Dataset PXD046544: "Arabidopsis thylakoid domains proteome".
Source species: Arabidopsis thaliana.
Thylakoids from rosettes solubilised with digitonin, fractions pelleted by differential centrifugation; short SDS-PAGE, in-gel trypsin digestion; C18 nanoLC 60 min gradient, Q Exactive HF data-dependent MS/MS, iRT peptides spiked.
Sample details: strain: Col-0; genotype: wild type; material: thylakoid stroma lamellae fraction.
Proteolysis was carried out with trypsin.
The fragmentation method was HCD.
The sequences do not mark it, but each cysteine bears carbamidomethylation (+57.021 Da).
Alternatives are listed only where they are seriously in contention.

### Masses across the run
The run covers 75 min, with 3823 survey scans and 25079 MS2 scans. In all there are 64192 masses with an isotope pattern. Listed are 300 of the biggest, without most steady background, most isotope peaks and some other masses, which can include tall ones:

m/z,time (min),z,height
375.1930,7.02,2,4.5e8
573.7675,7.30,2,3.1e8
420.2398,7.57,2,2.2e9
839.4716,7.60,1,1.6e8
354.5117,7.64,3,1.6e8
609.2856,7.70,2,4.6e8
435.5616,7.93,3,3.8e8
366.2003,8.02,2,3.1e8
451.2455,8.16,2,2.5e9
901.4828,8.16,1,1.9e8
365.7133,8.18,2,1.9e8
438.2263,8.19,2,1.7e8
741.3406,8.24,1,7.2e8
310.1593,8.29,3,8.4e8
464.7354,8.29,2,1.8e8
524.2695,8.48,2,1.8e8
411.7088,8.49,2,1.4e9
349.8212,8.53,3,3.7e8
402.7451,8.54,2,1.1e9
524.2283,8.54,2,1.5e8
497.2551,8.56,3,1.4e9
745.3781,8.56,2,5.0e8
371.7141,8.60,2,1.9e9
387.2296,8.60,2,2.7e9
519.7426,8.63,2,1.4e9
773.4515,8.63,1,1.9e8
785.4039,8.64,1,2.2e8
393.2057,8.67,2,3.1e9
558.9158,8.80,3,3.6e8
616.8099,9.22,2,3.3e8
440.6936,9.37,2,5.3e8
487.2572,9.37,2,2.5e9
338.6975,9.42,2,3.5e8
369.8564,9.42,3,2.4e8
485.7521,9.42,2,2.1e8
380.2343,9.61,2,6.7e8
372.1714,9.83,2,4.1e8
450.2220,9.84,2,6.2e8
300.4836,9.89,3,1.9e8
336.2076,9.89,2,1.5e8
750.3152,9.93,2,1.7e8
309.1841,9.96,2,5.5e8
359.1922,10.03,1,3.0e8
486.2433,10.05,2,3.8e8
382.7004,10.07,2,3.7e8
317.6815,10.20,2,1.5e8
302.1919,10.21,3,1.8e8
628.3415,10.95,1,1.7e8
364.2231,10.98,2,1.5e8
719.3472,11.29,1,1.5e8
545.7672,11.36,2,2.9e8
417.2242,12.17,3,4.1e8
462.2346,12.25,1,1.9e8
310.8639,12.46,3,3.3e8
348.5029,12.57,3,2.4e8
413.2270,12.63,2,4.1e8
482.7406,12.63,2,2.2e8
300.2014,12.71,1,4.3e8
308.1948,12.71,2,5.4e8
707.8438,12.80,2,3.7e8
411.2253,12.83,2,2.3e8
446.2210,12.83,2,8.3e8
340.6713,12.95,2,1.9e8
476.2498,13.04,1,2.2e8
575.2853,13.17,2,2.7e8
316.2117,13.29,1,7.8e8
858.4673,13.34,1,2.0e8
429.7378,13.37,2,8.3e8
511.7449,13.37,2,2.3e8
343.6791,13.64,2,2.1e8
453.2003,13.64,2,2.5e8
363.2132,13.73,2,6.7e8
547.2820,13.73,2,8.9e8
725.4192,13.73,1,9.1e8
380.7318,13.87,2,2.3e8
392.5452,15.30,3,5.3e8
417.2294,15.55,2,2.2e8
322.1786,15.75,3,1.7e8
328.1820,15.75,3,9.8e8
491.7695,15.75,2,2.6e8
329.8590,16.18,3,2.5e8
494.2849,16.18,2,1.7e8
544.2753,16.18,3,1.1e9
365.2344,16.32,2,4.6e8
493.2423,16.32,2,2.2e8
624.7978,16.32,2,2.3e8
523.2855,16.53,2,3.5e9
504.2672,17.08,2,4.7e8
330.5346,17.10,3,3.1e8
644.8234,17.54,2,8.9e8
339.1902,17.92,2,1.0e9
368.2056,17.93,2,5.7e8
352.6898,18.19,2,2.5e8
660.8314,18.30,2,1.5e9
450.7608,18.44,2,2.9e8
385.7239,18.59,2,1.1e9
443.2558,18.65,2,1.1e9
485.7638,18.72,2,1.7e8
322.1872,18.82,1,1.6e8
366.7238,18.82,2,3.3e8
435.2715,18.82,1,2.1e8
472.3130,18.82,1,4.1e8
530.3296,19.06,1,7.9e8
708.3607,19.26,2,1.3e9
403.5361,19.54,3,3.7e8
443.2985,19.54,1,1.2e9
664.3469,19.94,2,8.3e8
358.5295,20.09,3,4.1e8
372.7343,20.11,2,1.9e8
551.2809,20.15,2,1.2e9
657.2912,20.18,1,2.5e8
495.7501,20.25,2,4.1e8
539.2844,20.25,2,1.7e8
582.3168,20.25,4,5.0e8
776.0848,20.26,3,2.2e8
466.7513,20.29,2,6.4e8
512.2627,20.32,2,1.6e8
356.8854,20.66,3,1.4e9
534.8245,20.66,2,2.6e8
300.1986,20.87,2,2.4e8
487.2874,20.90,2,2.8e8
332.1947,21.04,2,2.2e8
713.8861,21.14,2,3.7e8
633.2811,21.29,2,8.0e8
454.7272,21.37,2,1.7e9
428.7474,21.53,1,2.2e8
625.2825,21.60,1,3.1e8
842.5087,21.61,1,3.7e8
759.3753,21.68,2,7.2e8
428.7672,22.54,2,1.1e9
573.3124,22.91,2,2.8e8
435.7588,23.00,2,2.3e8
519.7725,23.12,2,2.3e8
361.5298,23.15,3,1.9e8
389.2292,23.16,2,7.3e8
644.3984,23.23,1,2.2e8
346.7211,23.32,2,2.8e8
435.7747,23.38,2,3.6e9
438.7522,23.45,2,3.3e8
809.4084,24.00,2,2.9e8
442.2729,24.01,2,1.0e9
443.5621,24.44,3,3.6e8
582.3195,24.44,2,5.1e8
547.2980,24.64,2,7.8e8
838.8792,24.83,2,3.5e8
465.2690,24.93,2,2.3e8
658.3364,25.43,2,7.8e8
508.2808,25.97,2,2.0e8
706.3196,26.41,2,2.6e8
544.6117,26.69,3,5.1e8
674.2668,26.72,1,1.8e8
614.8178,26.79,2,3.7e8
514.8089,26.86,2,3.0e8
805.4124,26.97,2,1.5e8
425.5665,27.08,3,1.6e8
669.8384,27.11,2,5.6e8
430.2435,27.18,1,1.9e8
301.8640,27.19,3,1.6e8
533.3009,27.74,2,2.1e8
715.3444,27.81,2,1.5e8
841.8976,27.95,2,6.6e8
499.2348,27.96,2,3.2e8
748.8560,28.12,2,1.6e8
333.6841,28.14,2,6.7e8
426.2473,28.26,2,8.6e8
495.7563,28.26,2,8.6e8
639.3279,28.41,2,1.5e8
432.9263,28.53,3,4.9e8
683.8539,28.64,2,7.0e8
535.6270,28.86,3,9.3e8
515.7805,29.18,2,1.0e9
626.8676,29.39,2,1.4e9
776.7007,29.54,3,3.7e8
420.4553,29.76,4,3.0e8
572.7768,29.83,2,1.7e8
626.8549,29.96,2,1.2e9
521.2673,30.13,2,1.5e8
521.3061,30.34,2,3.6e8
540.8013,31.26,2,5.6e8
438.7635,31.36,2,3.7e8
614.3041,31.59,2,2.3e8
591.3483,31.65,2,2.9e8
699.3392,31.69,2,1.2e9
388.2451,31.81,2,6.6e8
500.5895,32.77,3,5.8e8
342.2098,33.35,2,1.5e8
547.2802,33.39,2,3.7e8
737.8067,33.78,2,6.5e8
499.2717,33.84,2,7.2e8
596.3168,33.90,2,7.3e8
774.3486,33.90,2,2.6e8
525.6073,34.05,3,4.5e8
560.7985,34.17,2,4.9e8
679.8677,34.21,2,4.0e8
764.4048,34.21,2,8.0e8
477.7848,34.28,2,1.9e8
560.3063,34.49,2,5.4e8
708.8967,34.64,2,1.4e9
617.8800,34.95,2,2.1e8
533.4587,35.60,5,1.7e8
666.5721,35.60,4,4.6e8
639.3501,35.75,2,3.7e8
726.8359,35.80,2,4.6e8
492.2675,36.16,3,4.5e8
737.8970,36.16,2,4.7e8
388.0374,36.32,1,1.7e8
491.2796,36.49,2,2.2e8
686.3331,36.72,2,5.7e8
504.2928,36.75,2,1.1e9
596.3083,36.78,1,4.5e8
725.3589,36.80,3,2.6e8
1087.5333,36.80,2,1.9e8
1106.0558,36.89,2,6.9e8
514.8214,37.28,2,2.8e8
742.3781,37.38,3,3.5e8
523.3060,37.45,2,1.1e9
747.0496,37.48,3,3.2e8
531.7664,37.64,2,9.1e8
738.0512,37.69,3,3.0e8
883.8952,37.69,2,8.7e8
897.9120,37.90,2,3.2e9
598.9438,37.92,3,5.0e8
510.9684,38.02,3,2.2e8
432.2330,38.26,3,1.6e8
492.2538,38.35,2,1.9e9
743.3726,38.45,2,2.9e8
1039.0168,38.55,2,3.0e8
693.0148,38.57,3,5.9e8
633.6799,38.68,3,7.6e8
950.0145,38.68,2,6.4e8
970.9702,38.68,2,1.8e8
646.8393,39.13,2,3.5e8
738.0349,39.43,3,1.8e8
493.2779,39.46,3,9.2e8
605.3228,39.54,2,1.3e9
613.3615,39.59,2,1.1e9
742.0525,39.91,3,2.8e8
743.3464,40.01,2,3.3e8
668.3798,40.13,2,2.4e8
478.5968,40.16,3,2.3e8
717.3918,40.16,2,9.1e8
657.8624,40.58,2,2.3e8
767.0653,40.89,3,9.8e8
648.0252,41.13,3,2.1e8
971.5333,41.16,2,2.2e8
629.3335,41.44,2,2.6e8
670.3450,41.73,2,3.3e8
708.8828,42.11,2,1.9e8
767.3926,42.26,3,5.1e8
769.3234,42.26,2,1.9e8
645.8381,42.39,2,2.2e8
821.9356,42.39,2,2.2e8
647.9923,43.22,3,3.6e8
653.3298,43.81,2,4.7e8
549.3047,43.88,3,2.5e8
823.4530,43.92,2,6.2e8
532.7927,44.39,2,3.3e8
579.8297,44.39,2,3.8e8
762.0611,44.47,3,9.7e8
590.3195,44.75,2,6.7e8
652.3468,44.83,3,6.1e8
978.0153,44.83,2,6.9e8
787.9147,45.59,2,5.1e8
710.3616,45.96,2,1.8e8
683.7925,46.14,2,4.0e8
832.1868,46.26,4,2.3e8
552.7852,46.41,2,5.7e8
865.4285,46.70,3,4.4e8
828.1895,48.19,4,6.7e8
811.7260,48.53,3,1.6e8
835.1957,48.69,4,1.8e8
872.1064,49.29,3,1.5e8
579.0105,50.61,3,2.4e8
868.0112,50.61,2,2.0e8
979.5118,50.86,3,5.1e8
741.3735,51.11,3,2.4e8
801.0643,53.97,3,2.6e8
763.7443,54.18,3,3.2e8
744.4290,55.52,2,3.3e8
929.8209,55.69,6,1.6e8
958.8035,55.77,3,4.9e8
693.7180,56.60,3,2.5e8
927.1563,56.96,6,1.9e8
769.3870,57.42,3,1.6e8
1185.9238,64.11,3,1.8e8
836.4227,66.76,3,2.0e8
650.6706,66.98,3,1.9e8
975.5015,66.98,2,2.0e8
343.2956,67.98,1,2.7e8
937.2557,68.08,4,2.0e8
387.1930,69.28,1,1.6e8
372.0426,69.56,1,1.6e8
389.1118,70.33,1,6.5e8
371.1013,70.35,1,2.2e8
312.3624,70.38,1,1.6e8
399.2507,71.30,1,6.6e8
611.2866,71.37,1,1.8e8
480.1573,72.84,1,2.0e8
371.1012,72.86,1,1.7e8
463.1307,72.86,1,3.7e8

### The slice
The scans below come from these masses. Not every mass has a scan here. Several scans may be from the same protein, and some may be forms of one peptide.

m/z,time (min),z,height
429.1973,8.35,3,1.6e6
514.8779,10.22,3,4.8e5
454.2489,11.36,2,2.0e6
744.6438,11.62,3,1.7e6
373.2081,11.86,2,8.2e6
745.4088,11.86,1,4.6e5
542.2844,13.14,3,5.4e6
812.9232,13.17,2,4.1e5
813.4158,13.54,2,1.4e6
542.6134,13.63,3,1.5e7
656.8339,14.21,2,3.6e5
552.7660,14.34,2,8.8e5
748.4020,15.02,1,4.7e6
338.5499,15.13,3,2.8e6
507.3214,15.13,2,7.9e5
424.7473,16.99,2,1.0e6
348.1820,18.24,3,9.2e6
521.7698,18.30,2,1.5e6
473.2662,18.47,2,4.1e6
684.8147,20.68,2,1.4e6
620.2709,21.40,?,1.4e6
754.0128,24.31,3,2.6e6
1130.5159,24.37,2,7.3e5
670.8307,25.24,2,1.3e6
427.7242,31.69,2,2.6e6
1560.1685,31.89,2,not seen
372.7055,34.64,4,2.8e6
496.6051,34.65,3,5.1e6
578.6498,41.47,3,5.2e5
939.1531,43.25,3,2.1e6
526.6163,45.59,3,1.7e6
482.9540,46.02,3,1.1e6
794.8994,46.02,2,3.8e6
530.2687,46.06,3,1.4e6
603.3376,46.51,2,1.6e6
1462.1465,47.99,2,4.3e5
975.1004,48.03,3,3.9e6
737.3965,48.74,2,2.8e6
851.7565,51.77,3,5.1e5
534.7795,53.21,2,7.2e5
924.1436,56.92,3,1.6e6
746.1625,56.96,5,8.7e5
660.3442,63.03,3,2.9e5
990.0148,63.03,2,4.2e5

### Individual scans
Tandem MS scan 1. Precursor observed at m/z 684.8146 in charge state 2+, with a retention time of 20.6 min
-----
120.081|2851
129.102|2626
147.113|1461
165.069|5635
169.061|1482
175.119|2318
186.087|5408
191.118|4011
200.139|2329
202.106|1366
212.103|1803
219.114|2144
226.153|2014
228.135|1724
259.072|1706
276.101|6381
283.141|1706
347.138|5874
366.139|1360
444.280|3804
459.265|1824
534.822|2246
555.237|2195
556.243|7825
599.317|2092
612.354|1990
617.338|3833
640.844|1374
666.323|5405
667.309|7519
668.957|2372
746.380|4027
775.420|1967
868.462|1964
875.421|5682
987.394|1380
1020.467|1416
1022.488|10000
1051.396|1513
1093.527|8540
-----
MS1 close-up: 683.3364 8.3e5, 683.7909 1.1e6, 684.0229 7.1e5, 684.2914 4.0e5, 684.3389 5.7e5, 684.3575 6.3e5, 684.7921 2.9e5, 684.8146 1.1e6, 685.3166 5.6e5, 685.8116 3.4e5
Identified fragments: y9 (1022.488), y10 (1093.527), b2 (276.101), b3 (347.138), y8 (875.421), y7 (746.380), int(AF-CO) (191.118), y6 (617.338), F immonium (120.081), int(LN-CO) (200.139), y1 (175.119), int(AF) (219.114), y4 (459.265), b2-CH4SO (212.103), int(LN) (228.135), b2-NH3 (259.072), b3-CH4SO (283.141)
Candidates:
1) M[Oxidation]QAFEESAGLNR - confident, 99%

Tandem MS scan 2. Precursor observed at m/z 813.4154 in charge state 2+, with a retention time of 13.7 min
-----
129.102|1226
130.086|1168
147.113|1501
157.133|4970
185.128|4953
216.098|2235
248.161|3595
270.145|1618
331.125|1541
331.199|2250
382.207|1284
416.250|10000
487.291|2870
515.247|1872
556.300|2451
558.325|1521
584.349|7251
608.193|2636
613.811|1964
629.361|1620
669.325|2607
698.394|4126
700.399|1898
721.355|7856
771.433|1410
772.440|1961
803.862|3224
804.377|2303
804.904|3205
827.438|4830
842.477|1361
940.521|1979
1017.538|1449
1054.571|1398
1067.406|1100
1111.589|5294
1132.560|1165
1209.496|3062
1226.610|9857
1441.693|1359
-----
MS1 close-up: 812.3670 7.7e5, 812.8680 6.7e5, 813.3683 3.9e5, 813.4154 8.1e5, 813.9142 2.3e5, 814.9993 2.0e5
Identified fragments: y11 (1226.610), y13²⁺ (721.355), y5 (584.349), y10 (1111.589), a2 (157.133), b2 (185.128), y7 (827.438), y6 (698.394), precursor-NH3²⁺ (804.904), y4 (487.291), y12-NH3²⁺ (669.325), y10²⁺ (556.300), y3 (331.199), int(SQ) (216.098), y8 (940.521), y11²⁺ (613.811), b5 (515.247), int(SQN[Deamidated]) (331.125), y1 (147.113), y9 (1054.571), y13 (1441.693), b4-H2O (382.207), y1-H2O (129.102), y1-NH3 (130.086)
Candidates:
1) ALSQN[Deamidated]GNIENPRPSK - confident, 99%

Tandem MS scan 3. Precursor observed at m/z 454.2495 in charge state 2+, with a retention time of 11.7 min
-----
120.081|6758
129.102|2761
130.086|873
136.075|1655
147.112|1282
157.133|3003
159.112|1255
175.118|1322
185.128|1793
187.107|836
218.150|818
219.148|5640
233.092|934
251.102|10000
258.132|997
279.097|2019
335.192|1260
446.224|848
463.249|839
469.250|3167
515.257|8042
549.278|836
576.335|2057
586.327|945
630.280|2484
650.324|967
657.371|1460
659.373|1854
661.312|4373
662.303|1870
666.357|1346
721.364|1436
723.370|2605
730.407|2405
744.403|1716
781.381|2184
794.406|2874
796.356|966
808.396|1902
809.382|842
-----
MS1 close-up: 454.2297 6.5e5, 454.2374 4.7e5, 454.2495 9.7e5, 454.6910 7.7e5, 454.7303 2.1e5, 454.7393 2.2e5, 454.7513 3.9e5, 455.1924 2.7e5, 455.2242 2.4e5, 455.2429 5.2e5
Identified fragments: a2 (157.133), y7 (794.406), y1-H2O (129.102), y6 (723.370), y7-CH4SO (730.407), y5 (576.335), y6-CH4SO (659.373), b2 (185.128), y1 (147.112), y3 (335.192), y1-NH3 (130.086), y4-NH3 (446.224), y4 (463.249)
Candidates:
1) IAM[Oxidation]IQTSK - confident, 99%

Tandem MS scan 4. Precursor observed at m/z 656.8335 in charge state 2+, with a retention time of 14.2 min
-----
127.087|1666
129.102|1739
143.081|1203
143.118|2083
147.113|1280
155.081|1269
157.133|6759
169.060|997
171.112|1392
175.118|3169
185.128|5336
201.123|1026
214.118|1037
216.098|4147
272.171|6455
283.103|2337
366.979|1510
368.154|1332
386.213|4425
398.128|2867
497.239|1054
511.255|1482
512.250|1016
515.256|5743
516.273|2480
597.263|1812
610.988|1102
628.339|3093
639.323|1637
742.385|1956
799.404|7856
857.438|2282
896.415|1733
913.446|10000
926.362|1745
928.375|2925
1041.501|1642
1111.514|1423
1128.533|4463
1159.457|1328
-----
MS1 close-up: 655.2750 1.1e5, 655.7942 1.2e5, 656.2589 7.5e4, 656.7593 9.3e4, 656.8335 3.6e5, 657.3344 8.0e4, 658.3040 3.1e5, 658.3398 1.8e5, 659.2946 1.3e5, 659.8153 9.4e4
Relative to scan 2, this peptide measures about 313.16 Da lighter. Shared peaks include scan 2's b2. Shifted by that mass: that scan's y11 to 913.446 (y8 here), y13 to 1128.533 (y10 here).
Identified fragments: y8 (913.446), y7 (799.404), a2 (157.133), y2 (272.171), y4 (515.256), b2 (185.128), y10 (1128.533), y3 (386.213), int(SQ) (216.098), y1 (175.118), y5 (628.339), y6 (742.385), y8-NH3 (896.415), b10 (1041.501), y10-NH3 (1111.514), int(LS) (201.123), y9-H2O²⁺ (512.250)
Candidates:
1) ALSQNGNIENPR - confident, 99%

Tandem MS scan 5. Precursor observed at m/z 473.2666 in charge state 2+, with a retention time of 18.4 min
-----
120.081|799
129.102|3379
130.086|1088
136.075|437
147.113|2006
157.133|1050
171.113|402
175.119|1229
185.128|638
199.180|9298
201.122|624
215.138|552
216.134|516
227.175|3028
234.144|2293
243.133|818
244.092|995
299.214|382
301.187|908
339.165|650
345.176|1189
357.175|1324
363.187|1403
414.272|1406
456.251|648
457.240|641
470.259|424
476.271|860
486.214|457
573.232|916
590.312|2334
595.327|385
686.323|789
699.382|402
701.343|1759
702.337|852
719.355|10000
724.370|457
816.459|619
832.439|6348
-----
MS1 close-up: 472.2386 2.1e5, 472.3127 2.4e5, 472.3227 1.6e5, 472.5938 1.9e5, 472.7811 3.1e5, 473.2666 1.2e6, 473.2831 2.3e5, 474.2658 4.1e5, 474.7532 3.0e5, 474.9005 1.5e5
Identified fragments: y6 (719.355), a2 (199.180), y7 (832.439), y1-H2O (129.102), b2 (227.175), y5 (590.312), y2 (234.144), y1 (147.113), y6-H2O (701.343), y3 (363.187), int(LEN) (357.175), y3-H2O (345.176), y1-NH3 (130.086), int(EN) (244.092), y4 (476.271), int(LE) (243.133), int(LEN-H2O) (339.165), int(LE-CO) (215.138), y2-H2O (216.134), b4 (470.259)
Candidates:
1) ILENIESK - confident, 99%

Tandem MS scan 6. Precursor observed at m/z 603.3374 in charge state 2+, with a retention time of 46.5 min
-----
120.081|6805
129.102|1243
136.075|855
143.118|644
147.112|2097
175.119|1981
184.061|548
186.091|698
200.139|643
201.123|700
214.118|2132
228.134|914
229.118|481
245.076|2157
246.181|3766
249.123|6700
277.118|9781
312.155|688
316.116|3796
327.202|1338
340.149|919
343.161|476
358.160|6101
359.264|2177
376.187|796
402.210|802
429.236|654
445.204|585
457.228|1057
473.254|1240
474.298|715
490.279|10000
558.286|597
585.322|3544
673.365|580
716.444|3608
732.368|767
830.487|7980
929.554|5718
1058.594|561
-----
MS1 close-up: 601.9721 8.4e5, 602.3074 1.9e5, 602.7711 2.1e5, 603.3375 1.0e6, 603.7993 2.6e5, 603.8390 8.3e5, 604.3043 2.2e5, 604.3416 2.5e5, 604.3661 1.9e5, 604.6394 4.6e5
Identified fragments: y4 (490.279), b2 (277.118), y7 (830.487), F immonium (120.081), a2 (249.123), y8 (929.554), y6 (716.444), int(VN) (214.118), y1 (175.119), int(VNI) (327.202), y4-NH3 (473.254), int(NI) (228.134), b3 (376.187), int(EV-CO) (201.123), int(NI-CO) (200.139), y9 (1058.594), int(EV) (229.118), int(EVN) (343.161)
Candidates:
1) FEVNIIPAFR - confident, 99%

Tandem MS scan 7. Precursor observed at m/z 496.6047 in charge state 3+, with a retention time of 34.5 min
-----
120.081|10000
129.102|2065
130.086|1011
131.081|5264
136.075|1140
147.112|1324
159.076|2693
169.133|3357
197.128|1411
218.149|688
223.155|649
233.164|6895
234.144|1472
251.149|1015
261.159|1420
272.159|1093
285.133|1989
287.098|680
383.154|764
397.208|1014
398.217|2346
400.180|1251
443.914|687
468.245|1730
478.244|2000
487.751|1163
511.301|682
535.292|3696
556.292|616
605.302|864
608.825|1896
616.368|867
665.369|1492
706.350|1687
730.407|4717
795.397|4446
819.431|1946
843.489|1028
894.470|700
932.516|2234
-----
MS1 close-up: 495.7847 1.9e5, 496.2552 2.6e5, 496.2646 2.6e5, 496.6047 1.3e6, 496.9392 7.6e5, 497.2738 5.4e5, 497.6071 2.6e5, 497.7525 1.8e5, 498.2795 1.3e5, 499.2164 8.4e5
Identified fragments: F immonium (120.081), int(LF-CO) (233.164), a2 (131.081), y9²⁺ (535.292), b2 (159.076), int(LFH) (398.217), y8 (932.516), y1-H2O (129.102), int(FH) (285.133), y7 (819.431), y10²⁺ (608.825), y4 (468.245), y6 (706.350), y11²⁺ (665.369), y2 (234.144), int(LF) (261.159), y1 (147.112), Y immonium (136.075), b3 (272.159), int(HL) (251.149), y3 (397.208), y1-NH3 (130.086), y5 (605.302), y11³⁺ (443.914), int(LFHL) (511.301), int(HL-CO) (223.155), b5 (556.292)
Candidates:
1) SALFHLITHAYSK - confident, 99%

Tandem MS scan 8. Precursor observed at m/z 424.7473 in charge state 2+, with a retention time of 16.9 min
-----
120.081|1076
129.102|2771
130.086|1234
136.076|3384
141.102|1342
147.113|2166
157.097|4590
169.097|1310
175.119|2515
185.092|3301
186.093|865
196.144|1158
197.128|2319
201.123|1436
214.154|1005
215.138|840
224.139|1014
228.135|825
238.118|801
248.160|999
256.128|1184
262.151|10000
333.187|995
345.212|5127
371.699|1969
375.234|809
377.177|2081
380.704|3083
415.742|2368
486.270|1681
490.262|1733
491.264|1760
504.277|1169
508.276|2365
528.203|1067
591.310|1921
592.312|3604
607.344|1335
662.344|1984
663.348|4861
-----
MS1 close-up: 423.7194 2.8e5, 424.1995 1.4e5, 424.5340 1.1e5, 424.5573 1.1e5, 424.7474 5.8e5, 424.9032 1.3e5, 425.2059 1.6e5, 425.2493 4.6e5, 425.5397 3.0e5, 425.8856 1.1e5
Identified fragments: y3 (345.212), Y immonium (136.076), y1-H2O (129.102), precursor-H2O²⁺ (415.742), y4 (508.276), y1 (147.113), y4-H2O (490.262), b4-H2O (486.270), y5 (607.344), y1-NH3 (130.086), b4 (504.277), b2-H2O (224.139), a2 (214.154), y2 (248.160)
Candidates:
1) QLVYPTK - confident, 99%

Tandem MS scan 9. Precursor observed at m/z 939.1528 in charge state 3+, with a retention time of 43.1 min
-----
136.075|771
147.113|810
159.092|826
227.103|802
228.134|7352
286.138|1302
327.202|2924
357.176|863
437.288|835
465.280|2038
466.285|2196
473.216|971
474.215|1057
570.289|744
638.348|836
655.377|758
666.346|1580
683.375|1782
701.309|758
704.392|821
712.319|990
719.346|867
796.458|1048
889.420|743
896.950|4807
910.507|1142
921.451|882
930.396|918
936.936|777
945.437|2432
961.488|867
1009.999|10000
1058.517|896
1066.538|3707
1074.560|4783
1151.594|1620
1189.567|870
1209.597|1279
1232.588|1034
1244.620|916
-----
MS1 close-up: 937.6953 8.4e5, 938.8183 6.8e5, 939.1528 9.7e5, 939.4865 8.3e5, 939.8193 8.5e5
Identified fragments: nothing assigned
Candidates: unassigned

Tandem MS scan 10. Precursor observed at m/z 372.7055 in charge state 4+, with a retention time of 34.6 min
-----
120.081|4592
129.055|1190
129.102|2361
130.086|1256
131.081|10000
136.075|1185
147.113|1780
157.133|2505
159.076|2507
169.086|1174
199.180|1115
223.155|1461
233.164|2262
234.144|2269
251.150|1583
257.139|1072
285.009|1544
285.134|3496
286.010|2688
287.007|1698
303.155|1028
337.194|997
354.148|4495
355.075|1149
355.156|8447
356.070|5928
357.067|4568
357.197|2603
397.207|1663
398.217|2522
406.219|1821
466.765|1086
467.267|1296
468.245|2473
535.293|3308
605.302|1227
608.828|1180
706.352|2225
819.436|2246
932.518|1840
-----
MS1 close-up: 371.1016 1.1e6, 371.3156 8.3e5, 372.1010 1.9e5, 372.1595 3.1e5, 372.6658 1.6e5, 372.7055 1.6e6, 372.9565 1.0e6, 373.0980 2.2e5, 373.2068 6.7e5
The same neutral mass as scan 7, in a different charge state and at about the same time. The peaks in common include that scan's y3, y4, y5, y6, y7, y8, y9²⁺ and y10²⁺.
Identified fragments: a2 (131.081), F immonium (120.081), int(FH) (285.134), y9²⁺ (535.293), y9³⁺ (357.197), int(LFH) (398.217), b2 (159.076), y4 (468.245), y1-H2O (129.102), y2 (234.144), y7 (819.436), y6 (706.352), y8 (932.518), y10³⁺ (406.219), y1 (147.113), y3 (397.207), int(HL) (251.150), int(HL-CO) (223.155), y1-NH3 (130.086), y5 (605.302), Y immonium (136.075), y10²⁺ (608.828), y8²⁺ (466.765), int(FH-CO) (257.139), y5²⁺ (303.155)
Candidates:
1) SALFHLITHAYSK - confident, 99%

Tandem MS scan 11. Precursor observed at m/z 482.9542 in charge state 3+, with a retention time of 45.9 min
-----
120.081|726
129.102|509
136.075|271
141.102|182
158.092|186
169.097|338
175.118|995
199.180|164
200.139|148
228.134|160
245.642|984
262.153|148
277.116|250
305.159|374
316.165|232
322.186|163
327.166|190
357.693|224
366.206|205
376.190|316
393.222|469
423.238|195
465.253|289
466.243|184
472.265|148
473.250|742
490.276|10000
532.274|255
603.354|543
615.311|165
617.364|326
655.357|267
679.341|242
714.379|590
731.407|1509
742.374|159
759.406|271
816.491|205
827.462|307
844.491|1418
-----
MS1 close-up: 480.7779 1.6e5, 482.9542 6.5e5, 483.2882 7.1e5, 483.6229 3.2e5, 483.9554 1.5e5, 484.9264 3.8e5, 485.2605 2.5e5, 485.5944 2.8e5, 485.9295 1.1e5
Compared with scan 6, the neutral mass is about 241.18 Da heavier. The peaks in common include scan 6's y1 and y4. Shifted by that mass: scan 6's b3 to 617.364 (b5 here).
Identified fragments: y4 (490.276), b6 (731.407), b7 (844.491), y1 (175.118), y4²⁺ (245.642), y4-NH3 (473.250), F immonium (120.081), b6-NH3 (714.379), y5 (603.354), y3 (393.222), y2-NH3 (305.159), int(PA) (169.097), b5 (617.364), b7-NH3 (827.462), int(FE) (277.116), int(PAF) (316.165), b6-NH3²⁺ (357.693), b6²⁺ (366.206), a7 (816.491), y1-NH3 (158.092), int(PA-CO) (141.102), y2 (322.186), int(NI) (228.134), int(NI-CO) (200.139), y4-H2O (472.265)
Candidates:
1) IKFEVNIIPAFR - confident, 98%

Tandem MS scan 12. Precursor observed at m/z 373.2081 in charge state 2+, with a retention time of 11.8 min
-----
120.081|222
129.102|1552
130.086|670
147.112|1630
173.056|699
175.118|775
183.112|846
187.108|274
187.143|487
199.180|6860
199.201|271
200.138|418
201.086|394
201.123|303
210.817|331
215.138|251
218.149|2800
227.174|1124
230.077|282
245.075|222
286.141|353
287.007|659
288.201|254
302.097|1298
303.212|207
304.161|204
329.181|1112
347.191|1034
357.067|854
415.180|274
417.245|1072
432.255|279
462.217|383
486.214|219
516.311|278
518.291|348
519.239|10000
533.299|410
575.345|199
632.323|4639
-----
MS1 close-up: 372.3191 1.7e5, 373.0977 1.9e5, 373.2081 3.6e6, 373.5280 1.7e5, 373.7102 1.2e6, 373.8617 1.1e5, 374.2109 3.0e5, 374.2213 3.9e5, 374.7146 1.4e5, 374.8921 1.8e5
Identified fragments: y5 (519.239), a2 (199.180), y6 (632.323), y2 (218.149), y1 (147.112), y1-H2O (129.102), int(GDE) (302.097), b2 (227.174), y3-H2O (329.181), y3 (347.191), int(GD) (173.056), y1-NH3 (130.086), y2-H2O (200.138), int(EA) (201.086), y4 (462.217), int(LGD) (286.141), y2-NH3 (201.123), int(LGDE) (415.180), int(DE) (245.075)
Candidates:
1) LLGDEAK - confident, 99%

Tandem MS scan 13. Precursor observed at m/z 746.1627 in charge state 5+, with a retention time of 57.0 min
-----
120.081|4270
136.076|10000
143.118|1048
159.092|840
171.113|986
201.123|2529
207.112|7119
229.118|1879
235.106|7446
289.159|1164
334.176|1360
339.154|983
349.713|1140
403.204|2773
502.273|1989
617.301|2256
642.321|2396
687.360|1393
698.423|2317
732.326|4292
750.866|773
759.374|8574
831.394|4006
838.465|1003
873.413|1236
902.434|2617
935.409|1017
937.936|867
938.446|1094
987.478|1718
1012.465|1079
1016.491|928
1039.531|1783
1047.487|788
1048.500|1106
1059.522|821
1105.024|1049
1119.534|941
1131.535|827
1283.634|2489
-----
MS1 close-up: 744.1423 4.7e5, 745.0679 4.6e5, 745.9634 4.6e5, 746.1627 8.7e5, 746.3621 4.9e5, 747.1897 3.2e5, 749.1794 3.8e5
Identified fragments: Y immonium (136.076), y15²⁺ (759.374), b2 (235.106), a2 (207.112), y7 (732.326), F immonium (120.081), y8 (831.394), y4 (403.204), y9 (902.434), int(LS) (201.123), y13 (1283.634), y13²⁺ (642.321), y6 (617.301), y5 (502.273), int(VE) (229.118), b3 (334.176), y3 (289.159), int(AV-CO) (143.118), int(AV) (171.113), y15-NH3²⁺ (750.866)
Candidates:
1) YAVESYLEQILSHGFFHADPHPGNIAVDDVNGGR with an M+2 precursor - probable, 90%

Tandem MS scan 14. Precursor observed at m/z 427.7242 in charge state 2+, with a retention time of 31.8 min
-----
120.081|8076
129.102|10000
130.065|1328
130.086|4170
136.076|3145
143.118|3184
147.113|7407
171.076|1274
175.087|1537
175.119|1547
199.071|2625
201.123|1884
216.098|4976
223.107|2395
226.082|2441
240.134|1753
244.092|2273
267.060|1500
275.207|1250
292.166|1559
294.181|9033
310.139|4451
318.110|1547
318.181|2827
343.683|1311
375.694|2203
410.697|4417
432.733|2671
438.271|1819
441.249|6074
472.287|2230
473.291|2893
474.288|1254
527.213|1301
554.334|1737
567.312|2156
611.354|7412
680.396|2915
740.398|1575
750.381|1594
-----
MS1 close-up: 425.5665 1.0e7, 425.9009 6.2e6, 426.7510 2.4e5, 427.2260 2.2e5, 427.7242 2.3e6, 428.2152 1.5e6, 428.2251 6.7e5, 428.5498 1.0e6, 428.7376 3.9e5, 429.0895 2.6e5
Identified fragments: y1-H2O (129.102), y2 (294.181), F immonium (120.081), y5 (611.354), y1 (147.113), y3 (441.249), a2 (216.098), y1-NH3 (130.086), int(GLF) (318.181), b2-H2O (226.082), b2 (244.092), y4 (554.334), y6 (740.398)
Candidates:
1) NEGLFFK - confident, 99%

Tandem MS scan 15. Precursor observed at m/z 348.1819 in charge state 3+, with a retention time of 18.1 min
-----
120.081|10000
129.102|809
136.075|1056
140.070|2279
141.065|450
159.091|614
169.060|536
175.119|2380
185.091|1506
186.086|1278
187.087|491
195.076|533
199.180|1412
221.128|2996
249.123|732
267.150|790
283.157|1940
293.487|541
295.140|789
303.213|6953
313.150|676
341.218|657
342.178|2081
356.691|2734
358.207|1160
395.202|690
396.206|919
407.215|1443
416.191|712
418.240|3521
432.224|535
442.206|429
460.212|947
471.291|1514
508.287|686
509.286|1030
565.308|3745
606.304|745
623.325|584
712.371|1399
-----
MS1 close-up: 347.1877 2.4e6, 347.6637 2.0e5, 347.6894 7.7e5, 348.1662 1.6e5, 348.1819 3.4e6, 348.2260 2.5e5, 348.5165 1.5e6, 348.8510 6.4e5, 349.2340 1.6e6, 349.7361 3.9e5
Identified fragments: F immonium (120.081), y2 (303.213), y4 (565.308), y3 (418.240), int(TF-CO) (221.128), y5²⁺ (356.691), y1 (175.119), precursor-H2O³⁺ (342.178), y4²⁺ (283.157), y6²⁺ (407.215), y5 (712.371), int(TF) (249.123), b3-H2O (313.150)
Candidates:
1) QTTFFDKR - confident, 99%

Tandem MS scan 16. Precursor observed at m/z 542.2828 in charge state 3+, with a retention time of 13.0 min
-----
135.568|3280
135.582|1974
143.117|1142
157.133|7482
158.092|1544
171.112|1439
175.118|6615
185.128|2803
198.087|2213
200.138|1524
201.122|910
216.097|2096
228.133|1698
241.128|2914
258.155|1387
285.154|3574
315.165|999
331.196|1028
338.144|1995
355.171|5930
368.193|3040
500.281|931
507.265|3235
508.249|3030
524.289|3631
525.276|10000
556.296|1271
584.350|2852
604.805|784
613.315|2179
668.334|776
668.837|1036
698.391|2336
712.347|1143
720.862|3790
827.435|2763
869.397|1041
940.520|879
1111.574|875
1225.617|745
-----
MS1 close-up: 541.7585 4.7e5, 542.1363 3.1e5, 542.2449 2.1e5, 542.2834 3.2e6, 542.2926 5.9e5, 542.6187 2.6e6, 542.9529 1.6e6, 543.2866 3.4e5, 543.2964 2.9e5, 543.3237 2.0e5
Compared with scan 2, the neutral mass is about 0.99 Da lighter. Recurring here: scan 2's b2, y3, y5, y6, y7, y8, y10 and y10²⁺. Shifted by that mass, divided by the ion's charge: scan 2's y11 to 1225.617, y11²⁺ to 613.315, y13²⁺ to 720.862.
Identified fragments: a2 (157.133), y13²⁺ (720.862), int(GNI) (285.154), y5 (584.350), b2 (185.128), y7 (827.435), y6 (698.391), y11²⁺ (613.315), y10²⁺ (556.296), y13-NH3²⁺ (712.347), y12-NH3²⁺ (668.837), y3 (331.196), y8 (940.520), y10 (1111.574), y11-NH3²⁺ (604.805), y12-H2O²⁺ (668.334), y11 (1225.617)
Candidates:
1) ALSQNGNIENPRPSK - confident, 99%

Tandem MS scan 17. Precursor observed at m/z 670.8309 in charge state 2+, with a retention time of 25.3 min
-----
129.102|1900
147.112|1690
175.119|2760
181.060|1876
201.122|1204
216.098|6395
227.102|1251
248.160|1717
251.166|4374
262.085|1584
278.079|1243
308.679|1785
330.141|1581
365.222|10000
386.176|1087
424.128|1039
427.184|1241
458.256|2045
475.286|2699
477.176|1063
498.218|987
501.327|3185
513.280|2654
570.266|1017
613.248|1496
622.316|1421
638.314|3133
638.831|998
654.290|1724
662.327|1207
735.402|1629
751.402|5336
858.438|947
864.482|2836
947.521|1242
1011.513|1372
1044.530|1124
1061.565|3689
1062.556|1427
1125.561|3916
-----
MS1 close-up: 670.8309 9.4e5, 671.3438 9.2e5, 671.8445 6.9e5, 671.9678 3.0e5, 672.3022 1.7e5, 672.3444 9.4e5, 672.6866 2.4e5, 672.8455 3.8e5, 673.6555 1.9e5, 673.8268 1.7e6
Identified fragments: b2 (216.098), y7 (751.402), y10 (1125.561), y10-CH4SO (1061.565), y6 (638.314), y8 (864.482), y5 (475.286), y5-NH3 (458.256), y1-H2O (129.102), y2 (248.160), y1 (147.112), b3 (330.141), y9 (1011.513), int(M[Dioxidation]GG) (278.079), y9-CH4SO (947.521), b4 (477.176), precursor-CH4SO²⁺ (638.831)
Candidates:
1) SQNM[Oxidation]ILM[Dioxidation]GGLTK - probable, 90%

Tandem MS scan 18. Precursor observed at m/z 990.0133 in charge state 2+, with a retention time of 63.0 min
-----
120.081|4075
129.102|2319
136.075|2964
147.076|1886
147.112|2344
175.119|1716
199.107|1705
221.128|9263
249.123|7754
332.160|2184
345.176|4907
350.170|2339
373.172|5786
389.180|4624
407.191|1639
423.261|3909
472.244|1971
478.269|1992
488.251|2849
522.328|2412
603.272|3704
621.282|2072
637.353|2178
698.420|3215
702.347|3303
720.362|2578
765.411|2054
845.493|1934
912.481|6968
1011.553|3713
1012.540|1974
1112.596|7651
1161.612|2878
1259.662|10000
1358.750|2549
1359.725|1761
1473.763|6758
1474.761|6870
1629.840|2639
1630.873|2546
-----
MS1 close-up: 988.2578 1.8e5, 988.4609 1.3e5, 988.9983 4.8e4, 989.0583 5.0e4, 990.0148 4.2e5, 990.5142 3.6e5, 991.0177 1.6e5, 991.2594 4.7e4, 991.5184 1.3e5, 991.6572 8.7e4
Identified fragments: y10 (1259.662), a2 (221.128), b2 (249.123), y9 (1112.596), y7 (912.481), y12 iso1 (1474.761), y12 (1473.763), int(TGVD) (373.172), b4-H2O (389.180), F immonium (120.081), y3 (423.261), y8 (1011.553), b6-H2O (603.272), b7-H2O (702.347), Y immonium (136.075), b5-H2O (488.251), y14 (1629.840), b7 (720.362), y4 (522.328), y1 (147.112), b3 (350.170), y1-H2O (129.102), b3-H2O (332.160), y5 (637.353), b6 (621.282), y6 (765.411), b4 (407.191)
Candidates:
1) TFTGVDVFTVFQDVYLK - confident, 99%

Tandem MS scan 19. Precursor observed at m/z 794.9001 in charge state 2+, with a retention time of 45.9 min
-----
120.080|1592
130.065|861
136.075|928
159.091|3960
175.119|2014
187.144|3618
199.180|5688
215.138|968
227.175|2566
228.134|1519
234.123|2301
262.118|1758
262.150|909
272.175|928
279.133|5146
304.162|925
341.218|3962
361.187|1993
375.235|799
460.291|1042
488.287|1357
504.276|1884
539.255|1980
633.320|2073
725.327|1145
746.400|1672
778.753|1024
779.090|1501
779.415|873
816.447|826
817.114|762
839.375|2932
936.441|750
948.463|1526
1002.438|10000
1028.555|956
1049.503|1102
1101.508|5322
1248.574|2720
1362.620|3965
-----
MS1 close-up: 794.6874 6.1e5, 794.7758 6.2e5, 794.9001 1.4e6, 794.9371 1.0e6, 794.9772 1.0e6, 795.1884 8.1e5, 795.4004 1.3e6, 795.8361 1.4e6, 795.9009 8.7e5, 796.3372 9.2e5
Identified fragments: y7 (1002.438), a2 (199.180), y8 (1101.508), y10 (1362.620), b3 (341.218), W immonium (159.091), y6 (839.375), y9 (1248.574), b2 (227.175), int(NF-CO) (234.123), y1 (175.119), int(NFV) (361.187), y4 (539.255), int(NF) (262.118), F immonium (120.080), int(IN) (228.134), b4 (488.287), y5 (725.327), a4 (460.291), Y immonium (136.075)
Candidates:
1) LINFVYNWSYNR - confident, 99%

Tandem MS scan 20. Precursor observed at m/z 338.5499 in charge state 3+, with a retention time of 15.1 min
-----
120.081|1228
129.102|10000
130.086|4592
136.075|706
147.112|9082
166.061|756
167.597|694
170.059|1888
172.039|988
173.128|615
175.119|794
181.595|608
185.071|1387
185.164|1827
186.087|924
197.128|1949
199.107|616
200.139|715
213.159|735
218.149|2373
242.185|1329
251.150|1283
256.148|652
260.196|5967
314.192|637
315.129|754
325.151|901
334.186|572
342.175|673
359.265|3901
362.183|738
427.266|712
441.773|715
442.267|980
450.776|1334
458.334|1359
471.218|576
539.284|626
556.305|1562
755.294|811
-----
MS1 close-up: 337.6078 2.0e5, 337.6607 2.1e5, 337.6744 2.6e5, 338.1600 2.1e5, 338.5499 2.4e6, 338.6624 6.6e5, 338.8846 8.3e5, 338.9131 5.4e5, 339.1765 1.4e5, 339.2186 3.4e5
Identified fragments: y1-H2O (129.102), y1 (147.112), y2 (260.196), y1-NH3 (130.086), y3 (359.265), int(VL-CO) (185.164), b5 (556.305), y4 (458.334), y8²⁺ (450.776), b2 (242.185), y8-NH3²⁺ (442.267), int(GQ) (186.087), int(GQE) (315.129), int(VL) (213.159), y8-H2O²⁺ (441.773), b4 (427.266), b5-NH3 (539.284)
Candidates:
1) LKGQEVVLK - confident, 99%

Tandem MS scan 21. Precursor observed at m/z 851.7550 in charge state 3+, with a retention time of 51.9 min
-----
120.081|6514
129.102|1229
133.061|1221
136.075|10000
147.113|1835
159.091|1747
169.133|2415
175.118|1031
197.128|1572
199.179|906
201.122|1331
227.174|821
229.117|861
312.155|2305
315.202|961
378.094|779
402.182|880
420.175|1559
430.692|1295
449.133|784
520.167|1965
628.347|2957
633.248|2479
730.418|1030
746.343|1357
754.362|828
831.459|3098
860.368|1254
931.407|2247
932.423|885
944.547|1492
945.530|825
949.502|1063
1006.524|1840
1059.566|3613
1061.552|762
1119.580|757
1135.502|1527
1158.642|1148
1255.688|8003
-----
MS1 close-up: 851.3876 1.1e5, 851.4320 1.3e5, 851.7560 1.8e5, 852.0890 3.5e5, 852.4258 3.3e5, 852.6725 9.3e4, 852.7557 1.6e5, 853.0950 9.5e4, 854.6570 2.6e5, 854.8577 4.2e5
Identified fragments: Y immonium (136.075), y11 (1255.688), F immonium (120.081), y9 (1059.566), y7 (831.459), y11²⁺ (628.347), b6 (633.248), int(PV-CO) (169.133), int(PVD) (312.155), b10 (931.407), b5 (520.167), y1 (147.113), int(PV) (197.128), b12 (1135.502), y8 (944.547), b7 (746.343), int(DI-CO) (201.122), b9 (860.368), y1-H2O (129.102), y10 (1158.642), y6 (730.418), int(II-CO) (199.179), int(DI) (229.117), int(II) (227.174), b4 (449.133), b3 (378.094)
Candidates:
1) M[Oxidation]DDAAIIGGAFGYPVDITNNIELK - confident, 99%

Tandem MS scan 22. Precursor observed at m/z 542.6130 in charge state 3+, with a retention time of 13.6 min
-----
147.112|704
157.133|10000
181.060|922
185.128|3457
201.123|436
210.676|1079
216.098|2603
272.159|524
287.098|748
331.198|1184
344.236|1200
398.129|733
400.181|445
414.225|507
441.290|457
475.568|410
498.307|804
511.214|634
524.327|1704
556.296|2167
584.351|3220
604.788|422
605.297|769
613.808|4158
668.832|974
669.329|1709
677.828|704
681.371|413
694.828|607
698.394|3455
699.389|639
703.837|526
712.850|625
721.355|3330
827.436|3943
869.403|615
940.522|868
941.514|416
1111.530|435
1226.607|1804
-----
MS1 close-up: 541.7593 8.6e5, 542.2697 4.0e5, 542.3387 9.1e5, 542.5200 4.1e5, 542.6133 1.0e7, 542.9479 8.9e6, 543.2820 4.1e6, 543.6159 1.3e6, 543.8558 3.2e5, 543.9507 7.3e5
Same neutral mass as scan 2, at another charge and at about the same time. Recurring here: that scan's y5, y6, y7, y8, y10²⁺, y11, y11²⁺ and y13²⁺.
Identified fragments: a2 (157.133), y11²⁺ (613.808), y7 (827.436), b2 (185.128), y6 (698.394), y13²⁺ (721.355), y5 (584.351), int(SQ) (216.098), y10²⁺ (556.296), y11 (1226.607), y12-NH3²⁺ (669.329), y3 (331.198), y12-H2O²⁺ (668.832), y8 (940.522), y11-NH3²⁺ (605.297), int(N[Deamidated]GN) (287.098), y1 (147.112), b3 (272.159), y7²⁺ (414.225), int(N[Deamidated]GNI) (400.181), int(LS) (201.123), y6-NH3 (681.371)
Candidates:
1) ALSQN[Deamidated]GNIENPRPSK - confident, 99%

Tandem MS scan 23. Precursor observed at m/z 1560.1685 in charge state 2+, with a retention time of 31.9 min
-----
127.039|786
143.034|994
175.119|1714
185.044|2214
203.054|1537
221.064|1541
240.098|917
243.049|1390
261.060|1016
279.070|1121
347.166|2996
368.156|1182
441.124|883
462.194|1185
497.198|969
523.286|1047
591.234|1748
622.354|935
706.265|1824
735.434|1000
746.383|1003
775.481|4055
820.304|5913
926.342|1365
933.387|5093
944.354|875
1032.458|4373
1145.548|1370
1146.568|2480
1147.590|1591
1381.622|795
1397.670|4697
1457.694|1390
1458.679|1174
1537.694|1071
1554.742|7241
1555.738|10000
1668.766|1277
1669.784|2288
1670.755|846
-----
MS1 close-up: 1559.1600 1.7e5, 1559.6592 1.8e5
Identified fragments: y14 iso1 (1555.738), y14 (1554.742), y7 (820.304), y8 (933.387), y9 (1032.458), y3 (347.166), y6 (706.265), y5 (591.234), y1 (175.119), y13 (1457.694), y10 (1145.548), b8-H2O (926.342), y15 (1668.766), y4 (462.194), b3-H2O (368.156), y14-NH3 (1537.694), int(PPSQI) (523.286), b4-H2O (497.198), int(PPSQIV) (622.354), b2-H2O (240.098), b8 (944.354)
Candidates:
1) EQQEEGNEGFDGENPPSQIVINDEDGDR with an M+2 precursor - probable, 90%

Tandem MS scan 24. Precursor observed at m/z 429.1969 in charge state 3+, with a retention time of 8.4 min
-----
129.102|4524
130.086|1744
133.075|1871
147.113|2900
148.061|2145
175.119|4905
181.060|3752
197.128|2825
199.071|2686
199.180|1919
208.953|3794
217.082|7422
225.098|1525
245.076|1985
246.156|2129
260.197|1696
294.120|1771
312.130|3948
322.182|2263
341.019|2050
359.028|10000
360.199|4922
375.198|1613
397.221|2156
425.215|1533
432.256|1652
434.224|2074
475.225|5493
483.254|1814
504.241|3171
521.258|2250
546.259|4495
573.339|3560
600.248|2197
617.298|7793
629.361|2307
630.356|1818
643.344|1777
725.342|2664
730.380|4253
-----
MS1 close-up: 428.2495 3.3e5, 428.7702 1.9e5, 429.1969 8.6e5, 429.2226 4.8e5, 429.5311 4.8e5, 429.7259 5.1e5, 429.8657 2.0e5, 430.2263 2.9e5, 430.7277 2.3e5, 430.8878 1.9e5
Identified fragments: y6 (617.298), a2 (217.082), y4 (475.225), y3 (360.199), y1 (175.119), y5 (546.259), y7 (730.380), int(SSH) (312.130), y10²⁺ (521.258), y8²⁺ (434.224), b2 (245.076), int(SSH-H2O) (294.120), int(SSHI) (425.215)
Candidates:
1) DESSHIAAN[Deamidated]GQR - confident, 99%

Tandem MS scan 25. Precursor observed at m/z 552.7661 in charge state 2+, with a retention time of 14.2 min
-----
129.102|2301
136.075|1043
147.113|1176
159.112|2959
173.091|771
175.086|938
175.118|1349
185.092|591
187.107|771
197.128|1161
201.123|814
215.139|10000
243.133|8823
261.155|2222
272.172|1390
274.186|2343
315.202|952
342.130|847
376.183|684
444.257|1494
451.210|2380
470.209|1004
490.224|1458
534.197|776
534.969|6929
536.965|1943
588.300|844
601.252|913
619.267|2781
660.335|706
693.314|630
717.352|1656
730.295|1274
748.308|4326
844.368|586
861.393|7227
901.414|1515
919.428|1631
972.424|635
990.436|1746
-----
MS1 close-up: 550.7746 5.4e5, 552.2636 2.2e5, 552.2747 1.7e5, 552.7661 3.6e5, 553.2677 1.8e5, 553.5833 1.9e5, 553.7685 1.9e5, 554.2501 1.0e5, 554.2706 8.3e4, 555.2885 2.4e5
Identified fragments: a2 (215.139), b2 (243.133), y7 (861.393), y6 (748.308), y5 (619.267), y1-H2O (129.102), y2 (261.155), y8 (990.436), y4 (490.224), y6-H2O (730.295), y1 (147.113), y5-H2O (601.252), y3 (376.183), y8-H2O (972.424), y7-NH3 (844.368)
Candidates:
1) LEIEENDNK with an M+1 precursor - confident, 99%

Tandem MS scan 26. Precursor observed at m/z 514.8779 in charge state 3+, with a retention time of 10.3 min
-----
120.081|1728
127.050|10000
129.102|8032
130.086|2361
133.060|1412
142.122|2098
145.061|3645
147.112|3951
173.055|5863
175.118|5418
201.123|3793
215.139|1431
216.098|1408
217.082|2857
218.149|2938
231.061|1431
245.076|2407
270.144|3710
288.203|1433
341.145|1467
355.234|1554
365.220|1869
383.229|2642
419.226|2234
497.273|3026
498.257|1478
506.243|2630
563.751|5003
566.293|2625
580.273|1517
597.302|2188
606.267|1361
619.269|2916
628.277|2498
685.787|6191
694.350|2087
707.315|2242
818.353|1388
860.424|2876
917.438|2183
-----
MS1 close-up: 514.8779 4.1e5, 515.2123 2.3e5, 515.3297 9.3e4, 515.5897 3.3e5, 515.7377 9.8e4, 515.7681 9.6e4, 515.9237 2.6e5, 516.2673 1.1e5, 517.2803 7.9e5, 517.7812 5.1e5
Identified fragments: y1-H2O (129.102), y12²⁺ (685.787), b2 (173.055), y10²⁺ (563.751), y1 (147.112), y2-NH3 (201.123), a2 (145.061), y2 (218.149), y11-H2O²⁺ (619.269), int(DE-CO) (217.082), y9²⁺ (506.243), y5 (566.293), y11²⁺ (628.277), int(DE) (245.076), y1-NH3 (130.086), y4 (419.226), F immonium (120.081), int(DD) (231.061)
Candidates:
1) GDDEDDSDKFSNAK - confident, 99%

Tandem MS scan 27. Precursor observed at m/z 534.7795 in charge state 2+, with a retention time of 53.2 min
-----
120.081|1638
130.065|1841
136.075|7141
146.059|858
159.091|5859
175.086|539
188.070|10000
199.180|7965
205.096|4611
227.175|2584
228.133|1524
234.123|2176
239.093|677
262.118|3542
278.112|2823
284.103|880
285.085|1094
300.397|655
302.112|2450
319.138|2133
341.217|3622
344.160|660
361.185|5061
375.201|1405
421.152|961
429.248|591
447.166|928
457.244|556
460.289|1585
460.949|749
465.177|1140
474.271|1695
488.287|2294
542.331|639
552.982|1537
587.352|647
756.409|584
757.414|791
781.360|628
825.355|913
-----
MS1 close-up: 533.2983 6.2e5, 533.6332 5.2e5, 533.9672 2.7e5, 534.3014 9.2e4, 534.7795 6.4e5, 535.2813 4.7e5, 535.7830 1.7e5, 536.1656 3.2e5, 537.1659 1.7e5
Against scan 19, the neutral mass is about 520.24 Da lighter. The peaks in common include scan 19's b2, b3 and b4. Moved by the same mass: scan 19's y6 to 319.138 (y2 here).
Identified fragments: a2 (199.180), Y immonium (136.075), W immonium (159.091), int(NFV) (361.185), y1 (205.096), b3 (341.217), int(NF) (262.118), int(YN) (278.112), b2 (227.175), y2-NH3 (302.112), b4 (488.287), int(NF-CO) (234.123), y2 (319.138), int(INFV) (474.271), F immonium (120.081), a4 (460.289), int(IN) (228.133), int(INF) (375.201), y3-NH3 (465.177), y6-NH3 (825.355), b5 (587.352)
Candidates:
1) LINFVYNW - confident, 99%

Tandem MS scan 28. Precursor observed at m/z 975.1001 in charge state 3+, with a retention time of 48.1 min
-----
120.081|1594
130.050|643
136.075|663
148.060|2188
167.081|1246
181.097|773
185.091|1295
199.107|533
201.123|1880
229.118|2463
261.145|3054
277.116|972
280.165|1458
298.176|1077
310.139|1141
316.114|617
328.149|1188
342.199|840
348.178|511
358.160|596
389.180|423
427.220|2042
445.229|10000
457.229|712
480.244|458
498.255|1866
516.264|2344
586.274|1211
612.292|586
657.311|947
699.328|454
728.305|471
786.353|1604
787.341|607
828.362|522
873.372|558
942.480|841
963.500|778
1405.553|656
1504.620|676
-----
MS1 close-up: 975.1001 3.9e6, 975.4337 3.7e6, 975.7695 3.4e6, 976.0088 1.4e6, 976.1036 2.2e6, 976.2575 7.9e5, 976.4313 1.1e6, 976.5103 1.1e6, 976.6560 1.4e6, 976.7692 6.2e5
Identified fragments: y4 (445.229), y2 (261.145), b2 (229.118), y5 (516.264), y1 (148.060), y4-H2O (427.220), a2 (201.123), y5-H2O (498.255), b7 (786.353), F immonium (120.081), int(PSL-H2O) (280.165), int(PS) (185.091), int(PS-H2O) (167.081), b5 (586.274), int(PTE) (328.149), int(PTE-H2O) (310.139), int(PSL) (298.176), int(FE) (277.116), b6 (657.311), y9 (942.480), b3 (342.199), int(PT-H2O) (181.097), b4 (457.229), b14 (1504.620), b13 (1405.553), y1-H2O (130.050), int(DEA) (316.114), int(LDE) (358.160), b8 (873.372), int(PT) (199.107), y3 (348.178)
Candidates:
1) DLLDEAESSNSEDVFESNPTEVAPSLE - confident, 99%

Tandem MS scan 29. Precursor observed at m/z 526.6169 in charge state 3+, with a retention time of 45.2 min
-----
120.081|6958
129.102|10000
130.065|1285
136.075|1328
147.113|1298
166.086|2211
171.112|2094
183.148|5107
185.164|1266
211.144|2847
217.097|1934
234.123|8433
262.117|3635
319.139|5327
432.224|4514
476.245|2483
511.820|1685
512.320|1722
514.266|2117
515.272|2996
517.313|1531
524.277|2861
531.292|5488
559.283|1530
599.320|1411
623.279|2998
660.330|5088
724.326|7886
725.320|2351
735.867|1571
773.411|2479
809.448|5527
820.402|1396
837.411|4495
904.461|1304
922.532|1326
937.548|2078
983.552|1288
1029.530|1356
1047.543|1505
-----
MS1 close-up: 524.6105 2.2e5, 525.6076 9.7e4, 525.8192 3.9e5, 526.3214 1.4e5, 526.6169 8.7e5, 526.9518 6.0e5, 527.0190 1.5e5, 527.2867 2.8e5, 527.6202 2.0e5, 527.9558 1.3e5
Identified fragments: y1-H2O (129.102), a2 (234.123), y6 (724.326), F immonium (120.081), b5 (531.292), b3 (319.139), int(PL-CO) (183.148), y6-CH4SO (660.330), b4 (432.224), y7 (837.411), b2 (262.117), y5 (623.279), y9-H2O²⁺ (515.272), y9²⁺ (524.277), int(PL) (211.144), y4 (476.245), y7-CH4SO (773.411), b5-NH3 (514.266), int(GL) (171.112), b9-H2O (937.548), y5-CH4SO (559.283), y9 (1047.543), y9-H2O (1029.530), y1 (147.113), y9-CH4SO (983.552)
Candidates:
1) NFGLVPLLTM[Oxidation]NNTK - confident, 99%

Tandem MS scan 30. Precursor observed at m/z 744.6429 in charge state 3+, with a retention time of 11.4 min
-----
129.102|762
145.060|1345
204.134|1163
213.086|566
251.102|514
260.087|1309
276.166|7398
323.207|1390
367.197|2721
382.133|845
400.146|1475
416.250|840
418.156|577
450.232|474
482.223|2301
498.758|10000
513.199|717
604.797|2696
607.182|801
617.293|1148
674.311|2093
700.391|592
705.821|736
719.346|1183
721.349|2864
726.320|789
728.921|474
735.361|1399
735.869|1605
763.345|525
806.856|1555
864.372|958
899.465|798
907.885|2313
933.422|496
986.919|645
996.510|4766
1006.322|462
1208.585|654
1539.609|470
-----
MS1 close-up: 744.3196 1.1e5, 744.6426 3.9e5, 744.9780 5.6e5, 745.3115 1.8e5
Identified fragments: y9²⁺ (498.758), y2 (276.166), y9 (996.510), y11²⁺ (604.797), y17²⁺ (907.885), y6 (674.311), y15²⁺ (806.856), b5-H2O (400.146), int(PPK) (323.207), b2 (145.060), b3 (260.087), y16²⁺ (864.372), y13²⁺ (705.821), y11 (1208.585), y19²⁺ (986.919), b5 (418.156), int(DP) (213.086), y14²⁺ (763.345), y8²⁺ (450.232), b11-H2O (1006.322)
Candidates:
1) SGDGTSDSDSDPDPPKPEGDTR - confident, 99%

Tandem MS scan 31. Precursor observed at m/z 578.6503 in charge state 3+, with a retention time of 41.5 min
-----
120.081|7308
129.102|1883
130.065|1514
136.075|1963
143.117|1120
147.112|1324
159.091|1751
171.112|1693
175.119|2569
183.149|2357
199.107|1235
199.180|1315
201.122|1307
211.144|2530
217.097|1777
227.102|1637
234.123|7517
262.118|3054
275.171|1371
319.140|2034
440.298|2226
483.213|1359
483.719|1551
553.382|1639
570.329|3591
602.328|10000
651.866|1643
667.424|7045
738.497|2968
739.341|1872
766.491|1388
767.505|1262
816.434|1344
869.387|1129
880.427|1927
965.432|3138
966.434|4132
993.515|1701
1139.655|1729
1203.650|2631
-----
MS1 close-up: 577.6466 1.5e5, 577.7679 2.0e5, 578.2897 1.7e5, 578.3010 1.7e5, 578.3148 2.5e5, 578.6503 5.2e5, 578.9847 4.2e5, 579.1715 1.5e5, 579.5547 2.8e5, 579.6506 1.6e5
Relative to scan 29, the neutral mass is about 156.10 Da heavier. Shared peaks include that scan's b2 and b3. Shifted by that mass, divided by the ion's charge: scan 29's y6 to 880.427 (y7 here), y7 to 993.515 (y8 here), y9 to 1203.650 (y10 here), y9²⁺ to 602.328 (y10²⁺ here).
Identified fragments: y10²⁺ (602.328), a2 (234.123), F immonium (120.081), y10-CH4SO²⁺ (570.329), b2 (262.118), y10 (1203.650), y1 (175.119), b3 (319.140), y7 (880.427), y10-CH4SO (1139.655), y8 (993.515), y11²⁺ (651.866), y7-CH4SO (816.434)
Candidates:
1) NFGLVPLLTM[Oxidation]NNTKR - confident, 99%

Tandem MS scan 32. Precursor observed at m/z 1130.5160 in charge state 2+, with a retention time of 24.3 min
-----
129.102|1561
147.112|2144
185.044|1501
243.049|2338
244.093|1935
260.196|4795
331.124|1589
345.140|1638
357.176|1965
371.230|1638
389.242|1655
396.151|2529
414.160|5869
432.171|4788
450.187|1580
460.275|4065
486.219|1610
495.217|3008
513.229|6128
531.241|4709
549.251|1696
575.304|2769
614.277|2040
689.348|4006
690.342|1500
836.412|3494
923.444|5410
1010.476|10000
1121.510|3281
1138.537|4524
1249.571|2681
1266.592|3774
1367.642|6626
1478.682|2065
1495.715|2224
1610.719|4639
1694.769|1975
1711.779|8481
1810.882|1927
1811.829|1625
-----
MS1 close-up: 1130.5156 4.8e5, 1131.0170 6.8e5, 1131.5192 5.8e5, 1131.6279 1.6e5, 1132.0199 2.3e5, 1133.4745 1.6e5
Identified fragments: y9 (1010.476), y15 (1711.779), y12 (1367.642), y8 (923.444), y2 (260.196), b5-H2O (432.171), b6-H2O (531.241), y14 (1610.719), y10 (1138.537), y4 (460.275), y6 (689.348), y11 (1266.592), y7 (836.412), precursor-H2O²⁺ (1121.510), y5 (575.304), y11-NH3 (1249.571), y13 (1495.715), y1 (147.112), y13-NH3 (1478.682), b3-H2O (244.093), b6 (549.251), y3 (389.242), int(TDQ) (345.140), y3-H2O (371.230), b4-H2O (331.124), b5 (450.187), y1-H2O (129.102)
Candidates:
1) SSSSTVTDQTQQSSFNDAELK - confident, 99%

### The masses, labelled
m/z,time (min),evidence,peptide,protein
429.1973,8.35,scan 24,DESSHIAAN[Deamidated]GQR,TOC75-3
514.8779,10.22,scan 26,GDDEDDSDKFSNAK,hypothetical protein (A0A7G2DZ50)
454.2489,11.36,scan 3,IAM[Oxidation]IQTSK,MZB10.8
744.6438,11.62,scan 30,SGDGTSDSDSDPDPPKPEGDTR,MZB10.8
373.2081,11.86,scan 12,LLGDEAK,PAP12
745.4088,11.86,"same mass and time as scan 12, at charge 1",LLGDEAK,PAP12
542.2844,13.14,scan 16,ALSQNGNIENPRPSK,AOC2
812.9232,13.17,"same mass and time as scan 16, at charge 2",ALSQNGNIENPRPSK,AOC2
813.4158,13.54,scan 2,ALSQN[Deamidated]GNIENPRPSK,AOC2
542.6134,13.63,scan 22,ALSQN[Deamidated]GNIENPRPSK,AOC2
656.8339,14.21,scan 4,ALSQNGNIENPR,AOC2
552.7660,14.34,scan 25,LEIEENDNK with an M+1 precursor,MZB10.8
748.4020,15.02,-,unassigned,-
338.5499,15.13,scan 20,LKGQEVVLK,ABC1K8
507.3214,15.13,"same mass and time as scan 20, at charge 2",LKGQEVVLK,ABC1K8
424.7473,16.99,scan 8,QLVYPTK,AOC2 (or a close relative)
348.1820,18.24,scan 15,QTTFFDKR,ndhF
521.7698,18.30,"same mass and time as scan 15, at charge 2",QTTFFDKR,ndhF
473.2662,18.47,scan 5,ILENIESK,MZB10.8
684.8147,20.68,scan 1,M[Oxidation]QAFEESAGLNR,MZB10.8
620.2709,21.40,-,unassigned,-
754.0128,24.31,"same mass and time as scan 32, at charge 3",SSSSTVTDQTQQSSFNDAELK,PAP12
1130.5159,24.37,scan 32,SSSSTVTDQTQQSSFNDAELK,PAP12
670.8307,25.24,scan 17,SQNM[Oxidation]ILM[Dioxidation]GGLTK,ndhF
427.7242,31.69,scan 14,NEGLFFK,MZB10.8
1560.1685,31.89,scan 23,EQQEEGNEGFDGENPPSQIVINDEDGDR with an M+2 precursor,At1g73885 (Q8L713)
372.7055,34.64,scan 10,SALFHLITHAYSK,ndhF
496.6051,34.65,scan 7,SALFHLITHAYSK,ndhF
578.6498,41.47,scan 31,NFGLVPLLTM[Oxidation]NNTKR,ndhF
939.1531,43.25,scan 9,unassigned,-
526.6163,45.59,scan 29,NFGLVPLLTM[Oxidation]NNTK,ndhF
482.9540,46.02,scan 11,IKFEVNIIPAFR,PAP12
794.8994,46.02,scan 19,LINFVYNWSYNR,ndhF
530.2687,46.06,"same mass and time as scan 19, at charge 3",LINFVYNWSYNR,ndhF
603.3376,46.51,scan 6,FEVNIIPAFR,PAP12
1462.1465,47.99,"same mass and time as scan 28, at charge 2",DLLDEAESSNSEDVFESNPTEVAPSLE,At1g73885 (Q8L713)
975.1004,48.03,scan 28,DLLDEAESSNSEDVFESNPTEVAPSLE,At1g73885 (Q8L713)
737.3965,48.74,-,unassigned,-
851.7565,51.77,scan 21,M[Oxidation]DDAAIIGGAFGYPVDITNNIELK,PAP12
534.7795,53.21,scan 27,LINFVYNW,ndhF
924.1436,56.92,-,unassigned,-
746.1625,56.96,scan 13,YAVESYLEQILSHGFFHADPHPGNIAVDDVNGGR with an M+2 precursor,ABC1K8
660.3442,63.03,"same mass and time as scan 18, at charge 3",TFTGVDVFTVFQDVYLK,PAP12
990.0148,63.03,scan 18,TFTGVDVFTVFQDVYLK,PAP12

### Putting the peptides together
- Scans 1, 3, 5, 14, 25 and 30: 6 peptides of 8-amino-7-oxononanoate synthase (MZB10.8, Q9SS82). These scans cover residues 38-59, 67-74, 117-145 and 158-164 of its 258 residues.
- Scans 2, 4, 8, 16 and 22: 3 peptides of Allene oxide cyclase 2, chloroplastic (AOC2, Q9LS02). These scans cover residues 66-80 and 198-204 of its 253 residues. 1 of the peptides could also come from a close relative.
- Scans 6, 11, 12, 18, 21 and 32: 6 peptides of Probable plastid-lipid-associated protein 12, chloroplastic (PAP12, Q8LAP6). These scans cover residues 57-77, 143-159, 219-225, 331-342 and 361-384 of its 409 residues.
- Scans 7, 10, 15, 17, 19, 27, 29 and 31: 7 peptides of NAD(P)H-quinone oxidoreductase subunit 5, chloroplastic (ndhF, P56752). These scans cover residues 341-353, 378-389, 490-504, 653-664 and 685-692 of its 746 residues.
- Scans 13 and 20: 2 peptides of Protein ACTIVITY OF BC1 COMPLEX KINASE 8, chloroplastic (ABC1K8, Q93Y08). These scans cover residues 307-315 and 434-467 of its 761 residues.
- Scans 23 and 28: 2 peptides of At1g73885 (Q8L713). These scans cover residues 74-101 and 186-212 of its 212 residues.